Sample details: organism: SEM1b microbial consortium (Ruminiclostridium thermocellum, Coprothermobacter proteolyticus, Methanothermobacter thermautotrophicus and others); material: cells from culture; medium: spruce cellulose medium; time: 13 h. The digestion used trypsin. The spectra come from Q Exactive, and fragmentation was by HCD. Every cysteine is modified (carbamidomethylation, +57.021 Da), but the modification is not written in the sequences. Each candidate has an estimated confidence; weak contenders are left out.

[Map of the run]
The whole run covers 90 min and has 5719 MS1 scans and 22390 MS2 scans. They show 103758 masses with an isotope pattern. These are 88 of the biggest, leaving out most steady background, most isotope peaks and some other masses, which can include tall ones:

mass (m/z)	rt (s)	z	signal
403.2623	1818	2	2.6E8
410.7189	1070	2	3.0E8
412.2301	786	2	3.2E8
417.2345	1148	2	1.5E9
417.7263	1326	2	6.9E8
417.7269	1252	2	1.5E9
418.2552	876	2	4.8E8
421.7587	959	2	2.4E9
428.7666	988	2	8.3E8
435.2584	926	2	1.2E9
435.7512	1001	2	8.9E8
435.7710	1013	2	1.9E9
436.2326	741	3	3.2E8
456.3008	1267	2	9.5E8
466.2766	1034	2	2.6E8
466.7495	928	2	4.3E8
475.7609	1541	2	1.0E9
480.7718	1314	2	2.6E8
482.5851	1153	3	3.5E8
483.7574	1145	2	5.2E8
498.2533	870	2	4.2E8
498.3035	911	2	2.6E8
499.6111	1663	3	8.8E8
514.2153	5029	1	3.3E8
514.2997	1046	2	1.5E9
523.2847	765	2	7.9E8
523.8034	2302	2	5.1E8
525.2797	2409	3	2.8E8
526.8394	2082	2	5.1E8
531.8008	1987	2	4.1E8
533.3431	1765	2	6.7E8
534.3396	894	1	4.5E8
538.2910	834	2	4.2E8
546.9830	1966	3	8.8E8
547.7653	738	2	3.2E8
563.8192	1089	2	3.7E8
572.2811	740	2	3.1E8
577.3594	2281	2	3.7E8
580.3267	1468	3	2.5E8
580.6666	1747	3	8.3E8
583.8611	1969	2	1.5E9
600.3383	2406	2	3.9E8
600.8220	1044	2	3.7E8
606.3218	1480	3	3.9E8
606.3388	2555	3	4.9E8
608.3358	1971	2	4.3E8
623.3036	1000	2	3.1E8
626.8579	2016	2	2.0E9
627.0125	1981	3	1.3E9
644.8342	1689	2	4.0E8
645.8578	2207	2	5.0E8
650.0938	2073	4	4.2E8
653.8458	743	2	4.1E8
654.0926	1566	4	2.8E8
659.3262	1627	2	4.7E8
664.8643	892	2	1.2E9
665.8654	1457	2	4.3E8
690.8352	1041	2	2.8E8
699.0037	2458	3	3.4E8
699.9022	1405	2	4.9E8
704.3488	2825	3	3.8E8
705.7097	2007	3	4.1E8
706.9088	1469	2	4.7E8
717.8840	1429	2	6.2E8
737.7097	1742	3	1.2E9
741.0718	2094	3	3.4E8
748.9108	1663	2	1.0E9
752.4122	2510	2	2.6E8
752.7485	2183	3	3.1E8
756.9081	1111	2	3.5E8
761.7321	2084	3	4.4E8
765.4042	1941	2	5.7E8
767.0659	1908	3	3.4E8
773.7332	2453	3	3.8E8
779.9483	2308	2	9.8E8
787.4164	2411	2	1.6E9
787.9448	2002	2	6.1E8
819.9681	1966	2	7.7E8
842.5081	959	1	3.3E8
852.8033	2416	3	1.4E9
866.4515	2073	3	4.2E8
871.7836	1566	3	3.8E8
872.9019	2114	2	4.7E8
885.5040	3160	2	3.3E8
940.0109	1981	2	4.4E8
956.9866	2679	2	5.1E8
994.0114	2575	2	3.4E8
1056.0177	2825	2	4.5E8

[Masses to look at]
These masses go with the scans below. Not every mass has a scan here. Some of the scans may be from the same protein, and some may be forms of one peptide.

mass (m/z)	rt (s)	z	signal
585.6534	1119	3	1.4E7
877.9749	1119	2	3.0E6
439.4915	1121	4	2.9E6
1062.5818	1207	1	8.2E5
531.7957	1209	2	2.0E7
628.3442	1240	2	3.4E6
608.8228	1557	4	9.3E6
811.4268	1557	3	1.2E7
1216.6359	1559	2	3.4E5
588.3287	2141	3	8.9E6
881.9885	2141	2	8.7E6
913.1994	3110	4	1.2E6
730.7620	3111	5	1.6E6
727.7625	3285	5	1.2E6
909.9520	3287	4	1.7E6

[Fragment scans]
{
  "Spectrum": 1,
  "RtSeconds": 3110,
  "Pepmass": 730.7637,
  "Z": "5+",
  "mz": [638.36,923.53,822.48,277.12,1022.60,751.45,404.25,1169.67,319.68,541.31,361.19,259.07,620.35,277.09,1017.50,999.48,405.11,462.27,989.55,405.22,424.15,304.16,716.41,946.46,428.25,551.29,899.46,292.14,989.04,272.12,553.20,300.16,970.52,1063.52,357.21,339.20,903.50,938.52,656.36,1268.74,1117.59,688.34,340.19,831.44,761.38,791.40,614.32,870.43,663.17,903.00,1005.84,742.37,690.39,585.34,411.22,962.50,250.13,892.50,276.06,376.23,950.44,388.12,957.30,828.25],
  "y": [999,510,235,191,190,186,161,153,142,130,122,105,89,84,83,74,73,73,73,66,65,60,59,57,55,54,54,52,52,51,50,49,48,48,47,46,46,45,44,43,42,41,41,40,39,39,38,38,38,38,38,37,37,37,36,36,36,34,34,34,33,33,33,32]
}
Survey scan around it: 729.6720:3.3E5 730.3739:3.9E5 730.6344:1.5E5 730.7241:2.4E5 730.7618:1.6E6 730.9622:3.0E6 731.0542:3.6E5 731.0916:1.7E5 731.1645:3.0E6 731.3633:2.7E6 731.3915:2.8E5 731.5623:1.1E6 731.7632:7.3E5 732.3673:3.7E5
Peptide matches:
#1 NVFEM(+15.99)ECDELDIDKIADKAEVFVTALPHGISK | good
Explained peaks: y4 404.25; y5 541.31; y6 638.36; y6(2+) 319.68; y7 751.45; y7(2+) 376.23; y8 822.48; y9 923.53; y9(2+) 462.27; y10 1022.60; y11 1169.67; y11(2+) 585.34; y12 1268.74; b3 361.19; y6-18 620.35; y13-18(2+) 690.39; internal EM(+15.99)-18 259.07; internal CD 276.06; internal EM(+15.99) 277.09; internal FE 277.12; internal PHG 292.14; internal IAD 300.16; internal IDK 357.21; internal ECD 405.11; internal LPHG 405.22; internal FEM(+15.99) 424.15; internal DKIA 428.25; internal FEM(+15.99)E 553.20

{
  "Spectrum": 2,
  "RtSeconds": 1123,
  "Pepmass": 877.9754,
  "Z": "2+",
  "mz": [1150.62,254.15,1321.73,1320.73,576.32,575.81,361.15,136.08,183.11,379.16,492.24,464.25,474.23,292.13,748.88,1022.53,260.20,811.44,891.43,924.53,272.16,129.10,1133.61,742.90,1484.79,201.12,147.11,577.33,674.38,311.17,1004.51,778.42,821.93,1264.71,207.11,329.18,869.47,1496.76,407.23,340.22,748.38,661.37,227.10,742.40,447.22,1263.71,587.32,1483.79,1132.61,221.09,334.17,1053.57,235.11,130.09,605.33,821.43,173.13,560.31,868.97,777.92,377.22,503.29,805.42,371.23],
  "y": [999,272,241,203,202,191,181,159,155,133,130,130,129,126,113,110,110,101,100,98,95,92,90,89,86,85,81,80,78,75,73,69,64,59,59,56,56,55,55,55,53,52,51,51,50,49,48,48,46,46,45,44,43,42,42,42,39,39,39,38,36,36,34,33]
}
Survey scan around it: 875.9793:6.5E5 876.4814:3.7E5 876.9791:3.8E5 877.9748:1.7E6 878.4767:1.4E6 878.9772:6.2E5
Peptide matches:
#1 LSAYGLPELHREEIK | firm
Explained peaks: y1 147.11; y2 260.20; y5 674.38; y6 811.44; y7 924.53; y8 1053.57; y9 1150.62; y9(2+) 575.81; y10 1263.71; y11 1320.73; y12 1483.79; y12(2+) 742.40; y13(2+) 777.92; y14(2+) 821.43; b2 201.12; b3 272.16; b5 492.24; b6 605.33; b13(2+) 748.38; y1-18 129.10; y1-17 130.09; y3-18 371.23; y9-18 1132.61; b2-18 183.11; b3-18 254.15; b5-18 474.23; b6-18 587.32; a2 173.13; a5 464.25; a6 577.33; prec-18(2+) 868.97; internal AY-28 207.11; internal YG 221.09; internal PE 227.10; internal AY 235.11; internal AYG 292.13; internal YGL 334.17; internal SAYG 379.16; Y immonium 136.08; y9(2+) iso1 576.32; y12(2+) iso1 742.90; y13(2+) iso1 778.42; y14(2+) iso1 821.93; prec-18(2+) iso1 869.47; y10 iso1 1264.71; y11 iso1 1321.73; y12 iso1 1484.79

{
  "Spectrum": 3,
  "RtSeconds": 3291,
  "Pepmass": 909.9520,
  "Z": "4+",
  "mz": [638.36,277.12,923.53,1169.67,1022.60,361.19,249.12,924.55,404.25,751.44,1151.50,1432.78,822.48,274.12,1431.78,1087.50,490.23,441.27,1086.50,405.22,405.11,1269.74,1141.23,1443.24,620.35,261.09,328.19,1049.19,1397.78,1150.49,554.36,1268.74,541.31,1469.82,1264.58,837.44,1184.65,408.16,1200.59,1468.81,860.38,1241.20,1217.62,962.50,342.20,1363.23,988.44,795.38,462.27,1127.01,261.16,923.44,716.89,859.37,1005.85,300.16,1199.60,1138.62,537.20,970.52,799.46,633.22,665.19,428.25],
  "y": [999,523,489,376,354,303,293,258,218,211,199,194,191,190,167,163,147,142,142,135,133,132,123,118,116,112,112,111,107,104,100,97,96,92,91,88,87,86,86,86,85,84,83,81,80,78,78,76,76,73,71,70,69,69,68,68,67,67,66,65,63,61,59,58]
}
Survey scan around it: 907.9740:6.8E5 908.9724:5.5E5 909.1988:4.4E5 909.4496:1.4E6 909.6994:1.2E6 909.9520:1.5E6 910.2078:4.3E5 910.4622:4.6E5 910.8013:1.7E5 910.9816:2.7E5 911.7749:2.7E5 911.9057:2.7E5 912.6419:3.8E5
Peptide matches:
#1 NVFEMECDELDIDKIADKAEVFVTALPHGISK with an M+3 precursor | good
Explained peaks: y4 404.25; y5 541.31; y6 638.36; y7 751.44; y8 822.48; y9 923.53; y9(2+) 462.27; y10 1022.60; y11 1169.67; y12 1268.74; y13 1397.78; y14 1468.81; b3 361.19; b4 490.23; y6-18 620.35; internal FE-28 249.12; internal EM 261.09; internal FE 277.12; internal IAD 300.16; internal LDI 342.20; internal ECD 405.11; internal LPHG 405.22; internal FEM 408.16; internal DKIA 428.25; internal FEME 537.20; y12 iso1 1269.74; y14 iso1 1469.82

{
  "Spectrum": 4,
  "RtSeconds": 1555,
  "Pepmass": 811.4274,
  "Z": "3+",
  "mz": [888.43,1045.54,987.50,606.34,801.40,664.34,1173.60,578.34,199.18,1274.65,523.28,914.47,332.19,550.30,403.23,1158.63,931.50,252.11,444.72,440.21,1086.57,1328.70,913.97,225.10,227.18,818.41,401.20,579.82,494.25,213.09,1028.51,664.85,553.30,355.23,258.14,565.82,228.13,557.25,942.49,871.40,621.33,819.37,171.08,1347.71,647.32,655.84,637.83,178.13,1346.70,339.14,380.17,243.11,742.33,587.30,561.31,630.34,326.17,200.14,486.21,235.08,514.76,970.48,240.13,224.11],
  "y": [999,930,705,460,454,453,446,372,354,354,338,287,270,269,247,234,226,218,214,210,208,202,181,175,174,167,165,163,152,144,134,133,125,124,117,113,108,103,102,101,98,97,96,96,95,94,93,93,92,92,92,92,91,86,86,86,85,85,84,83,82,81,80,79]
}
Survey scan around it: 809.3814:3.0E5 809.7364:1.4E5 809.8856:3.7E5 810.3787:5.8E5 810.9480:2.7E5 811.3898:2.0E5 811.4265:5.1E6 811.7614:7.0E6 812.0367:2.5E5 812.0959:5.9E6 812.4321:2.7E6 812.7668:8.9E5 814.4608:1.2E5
Peptide matches:
#1 LLQNHPDINITSVVSHNFAGQK | firm
Explained peaks: y3 332.19; y4 403.23; y5 550.30; y6 664.34; y7 801.40; y7(2+) 401.20; y8 888.43; y8(2+) 444.72; y9 987.50; y9(2+) 494.25; y10 1086.57; y11 1173.60; y11(2+) 587.30; y12 1274.65; y12(2+) 637.83; y17(2+) 913.97; b2 227.18; b3 355.23; b5 606.34; b7 818.41; b8 931.50; b9 1045.54; b9(2+) 523.28; b10 1158.63; b10(2+) 579.82; b11(2+) 630.34; b12 1346.70; y2-17 258.14; y6-17 647.32; y8-17 871.40; y9-17 970.48; b8-17 914.47; b9-17 1028.51; b9-17(2+) 514.76; b11-18(2+) 621.33; b12-18 1328.70; b12-18(2+) 664.85; a2 199.18; a5 578.34; internal IN-28 200.14; internal PD 213.09; internal NH-28 224.11; internal SH 225.10; internal IN 228.13; internal QN 243.11; internal NH 252.11; internal PDI 326.17; internal SHN 339.14; internal QNH 380.17; internal PDIN 440.21; internal SHNF 486.21; internal PDINI 553.30; b12 iso1 1347.71

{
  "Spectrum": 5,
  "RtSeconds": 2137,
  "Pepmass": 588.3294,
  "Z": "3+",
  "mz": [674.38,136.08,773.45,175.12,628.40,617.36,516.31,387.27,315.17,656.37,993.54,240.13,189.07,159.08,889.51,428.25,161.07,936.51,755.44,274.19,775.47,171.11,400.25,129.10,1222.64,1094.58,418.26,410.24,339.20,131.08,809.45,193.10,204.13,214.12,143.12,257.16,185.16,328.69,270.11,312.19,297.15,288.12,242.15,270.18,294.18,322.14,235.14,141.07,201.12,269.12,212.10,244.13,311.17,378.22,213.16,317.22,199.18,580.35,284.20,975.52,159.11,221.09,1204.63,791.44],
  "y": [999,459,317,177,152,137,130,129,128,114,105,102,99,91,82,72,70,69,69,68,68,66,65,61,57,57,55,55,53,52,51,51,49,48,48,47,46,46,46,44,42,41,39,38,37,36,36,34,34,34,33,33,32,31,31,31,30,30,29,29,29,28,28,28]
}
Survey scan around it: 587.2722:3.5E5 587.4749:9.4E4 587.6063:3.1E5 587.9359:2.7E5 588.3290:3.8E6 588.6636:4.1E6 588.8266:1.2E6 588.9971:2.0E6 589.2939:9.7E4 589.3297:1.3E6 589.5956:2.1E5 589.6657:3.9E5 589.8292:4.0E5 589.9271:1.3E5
Peptide matches:
#1 ASVGIIGATGYVGTEIVR | firm
Explained peaks: y1 175.12; y2 274.19; y3 387.27; y4 516.31; y5 617.36; y6 674.38; y7 773.45; y8 936.51; y9 993.54; y10 1094.58; y12 1222.64; b2 159.08; b4 315.17; b5 428.25; y2-17 257.16; y6-18 656.37; y6-18(2+) 328.69; y7-18 755.44; y7-18(2+) 378.22; y9-18 975.52; y12-18 1204.63; b2-18 141.07; b3-18 240.13; b4-18 297.15; b5-18 410.24; b7-18 580.35; b10-18 809.45; a2 131.08; a5 400.25; internal GI-28 143.12; internal GI 171.11; internal IV-28 185.16; internal GY-28 193.10; internal IV 213.16; internal GY 221.09; internal IGA 242.15; internal SVG 244.13; internal GTE-18 270.11; internal VGI 270.18; internal GII 284.20; internal GTE 288.12; internal TGY 322.14; Y immonium 136.08

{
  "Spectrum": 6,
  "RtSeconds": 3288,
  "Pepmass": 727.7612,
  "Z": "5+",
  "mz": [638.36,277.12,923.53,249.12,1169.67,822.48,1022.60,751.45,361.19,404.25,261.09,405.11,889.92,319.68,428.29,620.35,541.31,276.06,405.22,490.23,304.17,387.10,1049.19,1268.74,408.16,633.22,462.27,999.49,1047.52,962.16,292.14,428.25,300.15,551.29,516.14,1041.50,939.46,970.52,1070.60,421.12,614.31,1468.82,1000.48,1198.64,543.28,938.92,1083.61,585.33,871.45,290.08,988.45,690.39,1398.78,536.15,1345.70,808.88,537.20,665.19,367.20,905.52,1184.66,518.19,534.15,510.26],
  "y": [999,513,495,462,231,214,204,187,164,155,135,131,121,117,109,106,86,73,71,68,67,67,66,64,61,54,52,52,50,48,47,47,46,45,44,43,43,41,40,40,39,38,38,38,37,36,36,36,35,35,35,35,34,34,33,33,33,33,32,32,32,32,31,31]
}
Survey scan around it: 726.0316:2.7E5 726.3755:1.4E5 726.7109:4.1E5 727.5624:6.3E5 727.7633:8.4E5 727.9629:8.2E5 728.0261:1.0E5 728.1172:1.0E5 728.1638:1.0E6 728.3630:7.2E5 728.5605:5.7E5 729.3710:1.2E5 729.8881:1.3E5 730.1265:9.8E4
Peptide matches:
#1 NVFEMECDELDIDKIADKAEVFVTALPHGISK with an M+1 precursor | good
Explained peaks: y4 404.25; y5 541.31; y6 638.36; y6(2+) 319.68; y7 751.45; y8 822.48; y9 923.53; y9(2+) 462.27; y10 1022.60; y11 1169.67; y11(2+) 585.33; y12 1268.74; y14 1468.82; y26(3+) 962.16; b3 361.19; b4 490.23; b26(3+) 999.49; y6-18 620.35; y9-18 905.52; internal FE-28 249.12; internal EM 261.09; internal CD 276.06; internal FE 277.12; internal EC 290.08; internal PHG 292.14; internal IAD 300.15; internal ECD-18 387.10; internal ECD 405.11; internal LPHG 405.22; internal FEM 408.16; internal MEC 421.12; internal DKIA 428.25; internal CDEL 518.19; internal ECDE 534.15; internal MECD 536.15; internal FEME 537.20

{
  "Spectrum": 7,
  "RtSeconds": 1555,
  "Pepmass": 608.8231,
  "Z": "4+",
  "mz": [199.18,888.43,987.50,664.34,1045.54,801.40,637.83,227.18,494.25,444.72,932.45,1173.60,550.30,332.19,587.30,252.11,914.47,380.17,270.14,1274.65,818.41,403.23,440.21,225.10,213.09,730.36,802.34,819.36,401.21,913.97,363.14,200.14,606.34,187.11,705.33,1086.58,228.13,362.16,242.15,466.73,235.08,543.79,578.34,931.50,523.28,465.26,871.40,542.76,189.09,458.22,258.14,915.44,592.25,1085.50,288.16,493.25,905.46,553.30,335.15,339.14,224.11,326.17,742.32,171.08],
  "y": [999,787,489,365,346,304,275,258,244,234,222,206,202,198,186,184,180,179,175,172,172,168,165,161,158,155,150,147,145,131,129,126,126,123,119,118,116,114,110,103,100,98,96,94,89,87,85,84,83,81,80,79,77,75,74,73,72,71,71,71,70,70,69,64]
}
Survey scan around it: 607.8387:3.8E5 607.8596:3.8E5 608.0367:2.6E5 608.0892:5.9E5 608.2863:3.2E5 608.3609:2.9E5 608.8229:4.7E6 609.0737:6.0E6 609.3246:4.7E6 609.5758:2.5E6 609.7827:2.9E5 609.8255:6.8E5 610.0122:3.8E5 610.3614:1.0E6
The same neutral mass as scan 4, at another charge and at about the same time. Recurring here: that scan's y8(2+), y9, y9(2+), y11, y11(2+), y12, y12(2+) and y17(2+).
Peptide matches:
#1 LLQNHPDINITSVVSHNFAGQK | firm
Explained peaks: y3 332.19; y4 403.23; y5 550.30; y6 664.34; y7 801.40; y7(2+) 401.21; y8 888.43; y8(2+) 444.72; y9 987.50; y9(2+) 494.25; y10(2+) 543.79; y11 1173.60; y11(2+) 587.30; y12 1274.65; y12(2+) 637.83; y17(2+) 913.97; b2 227.18; b5 606.34; b7 818.41; b8 931.50; b9 1045.54; b9(2+) 523.28; y2-17 258.14; y8-17 871.40; y17-17(2+) 905.46; b8-17 914.47; a2 199.18; a5 578.34; internal TS-18 171.08; internal SV 187.11; internal TS 189.09; internal IN-28 200.14; internal PD 213.09; internal NH-28 224.11; internal SH 225.10; internal IN 228.13; internal LQ 242.15; internal NH 252.11; internal TSV-18 270.14; internal TSV 288.16; internal PDI 326.17; internal SHN 339.14; internal QNH 380.17; internal PDIN 440.21; internal LQNH 493.25; internal PDINI 553.30

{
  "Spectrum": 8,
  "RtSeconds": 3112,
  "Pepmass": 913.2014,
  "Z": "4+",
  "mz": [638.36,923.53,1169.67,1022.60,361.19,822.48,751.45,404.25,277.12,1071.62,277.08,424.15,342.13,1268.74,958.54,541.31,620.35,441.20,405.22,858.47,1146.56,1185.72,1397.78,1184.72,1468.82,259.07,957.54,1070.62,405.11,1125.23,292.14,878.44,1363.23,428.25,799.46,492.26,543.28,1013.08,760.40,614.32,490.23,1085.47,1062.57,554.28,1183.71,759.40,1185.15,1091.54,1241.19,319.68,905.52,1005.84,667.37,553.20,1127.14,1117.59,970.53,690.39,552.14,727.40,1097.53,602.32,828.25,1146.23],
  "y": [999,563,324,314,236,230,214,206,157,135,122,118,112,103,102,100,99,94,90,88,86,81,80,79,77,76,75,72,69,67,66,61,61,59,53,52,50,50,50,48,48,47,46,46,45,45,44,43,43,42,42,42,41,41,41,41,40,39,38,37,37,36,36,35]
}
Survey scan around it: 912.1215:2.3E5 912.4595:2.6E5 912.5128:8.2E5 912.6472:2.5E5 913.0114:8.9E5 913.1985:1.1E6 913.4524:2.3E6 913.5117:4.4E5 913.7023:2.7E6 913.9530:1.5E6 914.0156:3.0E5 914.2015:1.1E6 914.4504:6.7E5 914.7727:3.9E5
The same neutral mass as scan 1, at another charge and at about the same time. The peaks in common include scan 1's y6, y6(2+), y7, y8, y9, y10, y11 and y12.
Peptide matches:
#1 NVFEM(+15.99)ECDELDIDKIADKAEVFVTALPHGISK | good
Explained peaks: y4 404.25; y5 541.31; y6 638.36; y6(2+) 319.68; y7 751.45; y8 822.48; y9 923.53; y10 1022.60; y11 1169.67; y12 1268.74; y13 1397.78; y14 1468.82; y30(3+) 1146.23; b3 361.19; b4 490.23; y6-18 620.35; y9-18 905.52; internal EM(+15.99)-18 259.07; internal EM(+15.99) 277.08; internal FE 277.12; internal PHG 292.14; internal ECD 405.11; internal LPHG 405.22; internal FEM(+15.99) 424.15; internal DKIA 428.25; internal PHGIS 492.26; internal M(+15.99)ECD 552.14; internal FEM(+15.99)E 553.20
Likely co-fragmented peptide: LSPDEVLLVVNAANIEK (2+, m/z 912.51): y7 759.40; y8 858.47; y9 957.54; y10 1070.62; y11 1183.71

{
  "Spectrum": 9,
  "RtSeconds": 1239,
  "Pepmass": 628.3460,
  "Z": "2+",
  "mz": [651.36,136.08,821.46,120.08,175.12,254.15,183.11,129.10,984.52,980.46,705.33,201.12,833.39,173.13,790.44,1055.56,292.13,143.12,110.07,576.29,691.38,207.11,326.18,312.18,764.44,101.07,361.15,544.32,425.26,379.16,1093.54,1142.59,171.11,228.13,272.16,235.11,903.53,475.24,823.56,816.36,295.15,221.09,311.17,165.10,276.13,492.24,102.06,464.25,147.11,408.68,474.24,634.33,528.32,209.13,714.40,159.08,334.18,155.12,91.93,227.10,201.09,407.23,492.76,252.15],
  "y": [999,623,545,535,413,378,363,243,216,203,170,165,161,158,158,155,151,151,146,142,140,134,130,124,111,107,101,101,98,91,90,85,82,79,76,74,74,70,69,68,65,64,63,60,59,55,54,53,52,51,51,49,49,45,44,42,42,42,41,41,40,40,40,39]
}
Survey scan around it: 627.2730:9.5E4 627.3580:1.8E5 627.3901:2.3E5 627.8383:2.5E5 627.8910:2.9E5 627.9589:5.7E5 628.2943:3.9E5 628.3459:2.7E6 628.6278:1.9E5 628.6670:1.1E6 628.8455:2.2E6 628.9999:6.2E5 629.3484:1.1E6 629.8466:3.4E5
Compared with scan 2, the neutral mass is about 499.26 Da lighter. Recurring here: scan 2's b2, b3 and b5. Moved by the same mass, divided by the ion's charge: that scan's y5 to 175.12 (y1 here), y6 to 312.18 (y2 here), y7 to 425.26 (y3 here), y9 to 651.36 (y5 here), y9(2+) to 326.18 (y5(2+) here).
Peptide matches:
#1 LSAYGLPELHR | firm
Explained peaks: y1 175.12; y2 312.18; y3 425.26; y5 651.36; y5(2+) 326.18; y6 764.44; y7 821.46; y8 984.52; y8(2+) 492.76; y9 1055.56; y10 1142.59; b2 201.12; b3 272.16; b5 492.24; y2-17 295.15; y5-17 634.33; b2-18 183.11; b3-18 254.15; b5-18 474.24; a2 173.13; a5 464.25; internal GL-28 143.12; internal SA 159.08; internal GL 171.11; internal AY-28 207.11; internal YG 221.09; internal PE 227.10; internal AY 235.11; internal AYG 292.13; internal YGL 334.18; internal SAYG 379.16; E immonium 102.06; H immonium 110.07; Y immonium 136.08

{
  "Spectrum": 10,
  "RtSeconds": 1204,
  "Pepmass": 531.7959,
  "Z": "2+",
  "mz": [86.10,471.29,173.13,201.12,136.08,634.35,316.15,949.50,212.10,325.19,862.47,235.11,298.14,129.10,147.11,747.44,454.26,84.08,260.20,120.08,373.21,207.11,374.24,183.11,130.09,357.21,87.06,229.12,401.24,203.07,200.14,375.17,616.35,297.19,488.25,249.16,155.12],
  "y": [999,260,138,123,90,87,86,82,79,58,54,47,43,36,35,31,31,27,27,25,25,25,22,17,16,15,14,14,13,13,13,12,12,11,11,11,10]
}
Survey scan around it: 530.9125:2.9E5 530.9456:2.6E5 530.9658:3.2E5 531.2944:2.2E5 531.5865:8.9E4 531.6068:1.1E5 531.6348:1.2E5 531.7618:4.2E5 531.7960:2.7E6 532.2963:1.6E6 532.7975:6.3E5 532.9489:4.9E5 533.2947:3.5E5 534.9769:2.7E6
Peptide matches:
#1 ISDIYPNLK | firm
Explained peaks: y1 147.11; y2 260.20; y3 374.24; y4 471.29; y5 634.35; y6 747.44; y7 862.47; y8 949.50; b2 201.12; b3 316.15; y1-18 129.10; y1-17 130.09; y3-17 357.21; y4-17 454.26; b2-18 183.11; b3-18 298.14; a2 173.13; internal SD 203.07; internal PN 212.10; internal DI 229.12; internal PNL 325.19; internal YPN 375.17; internal IYPN 488.25; K-17 immonium 84.08; L/I immonium 86.10; N immonium 87.06; Y immonium 136.08

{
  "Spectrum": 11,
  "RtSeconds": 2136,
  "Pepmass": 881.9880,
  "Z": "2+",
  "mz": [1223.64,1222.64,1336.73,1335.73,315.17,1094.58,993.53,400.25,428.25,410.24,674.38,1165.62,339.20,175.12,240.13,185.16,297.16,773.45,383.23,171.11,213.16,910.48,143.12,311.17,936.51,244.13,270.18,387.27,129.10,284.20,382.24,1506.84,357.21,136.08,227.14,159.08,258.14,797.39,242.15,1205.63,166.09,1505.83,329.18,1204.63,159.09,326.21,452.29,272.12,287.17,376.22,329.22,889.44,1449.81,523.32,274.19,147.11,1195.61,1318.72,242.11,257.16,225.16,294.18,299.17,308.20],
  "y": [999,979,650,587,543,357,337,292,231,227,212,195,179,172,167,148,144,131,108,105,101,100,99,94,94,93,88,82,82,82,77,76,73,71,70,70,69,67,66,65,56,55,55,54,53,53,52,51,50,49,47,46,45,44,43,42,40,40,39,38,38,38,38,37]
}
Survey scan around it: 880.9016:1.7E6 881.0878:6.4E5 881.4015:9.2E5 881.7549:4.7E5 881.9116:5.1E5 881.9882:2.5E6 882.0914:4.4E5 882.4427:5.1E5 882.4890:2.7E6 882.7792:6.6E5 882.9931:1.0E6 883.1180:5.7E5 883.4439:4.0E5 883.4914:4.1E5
Same neutral mass as scan 5, in a different charge state and at about the same time. The peaks in common include that scan's y2, y3, y6, y7, y8, y9, y10 and y12.
Peptide matches:
#1 ASVGIIGATGYVGTEIVR | firm
Explained peaks: y1 175.12; y2 274.19; y3 387.27; y6 674.38; y7 773.45; y8 936.51; y9 993.53; y10 1094.58; y11 1165.62; y12 1222.64; y13 1335.73; y15 1505.83; b2 159.08; b3 258.14; b4 315.17; b5 428.25; y2-17 257.16; y12-18 1204.63; b3-18 240.13; b4-18 297.16; b5-18 410.24; b6-18 523.32; a4 287.17; a5 400.25; internal GI-28 143.12; internal GI 171.11; internal IV-28 185.16; internal IV 213.16; internal IGA 242.15; internal SVG 244.13; internal VGI 270.18; internal GII 284.20; internal SVGI 357.21; Y immonium 136.08; y12-18 iso1 1205.63; y12 iso1 1223.64; y13 iso1 1336.73; y15 iso1 1506.84

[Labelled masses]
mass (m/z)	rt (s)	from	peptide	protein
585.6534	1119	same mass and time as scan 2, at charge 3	LSAYGLPELHREEIK	argC
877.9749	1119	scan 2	LSAYGLPELHREEIK	argC
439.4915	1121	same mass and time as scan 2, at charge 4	LSAYGLPELHREEIK	argC
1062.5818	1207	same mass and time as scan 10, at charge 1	ISDIYPNLK	argC
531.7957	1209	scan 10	ISDIYPNLK	argC
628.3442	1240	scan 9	LSAYGLPELHR	argC
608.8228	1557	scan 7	LLQNHPDINITSVVSHNFAGQK	argC
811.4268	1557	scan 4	LLQNHPDINITSVVSHNFAGQK	argC
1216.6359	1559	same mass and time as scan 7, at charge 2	LLQNHPDINITSVVSHNFAGQK	argC
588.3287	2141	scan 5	ASVGIIGATGYVGTEIVR	argC
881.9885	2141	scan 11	ASVGIIGATGYVGTEIVR	argC
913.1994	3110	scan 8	NVFEM(+15.99)ECDELDIDKIADKAEVFVTALPHGISK	argC
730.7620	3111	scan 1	NVFEM(+15.99)ECDELDIDKIADKAEVFVTALPHGISK	argC
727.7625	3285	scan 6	NVFEMECDELDIDKIADKAEVFVTALPHGISK with an M+1 precursor	argC
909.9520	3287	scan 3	NVFEMECDELDIDKIADKAEVFVTALPHGISK with an M+3 precursor	argC

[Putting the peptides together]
- Scans 1, 2, 3, 4, 5, 6, 7, 8, 9, 10 and 11: 6 peptides of N-acetyl-gamma-glutamyl-phosphate reductase (argC, A3DGK5, Acetivibrio thermocellus). These scans cover residues 2-82 and 126-140 of its 346 residues.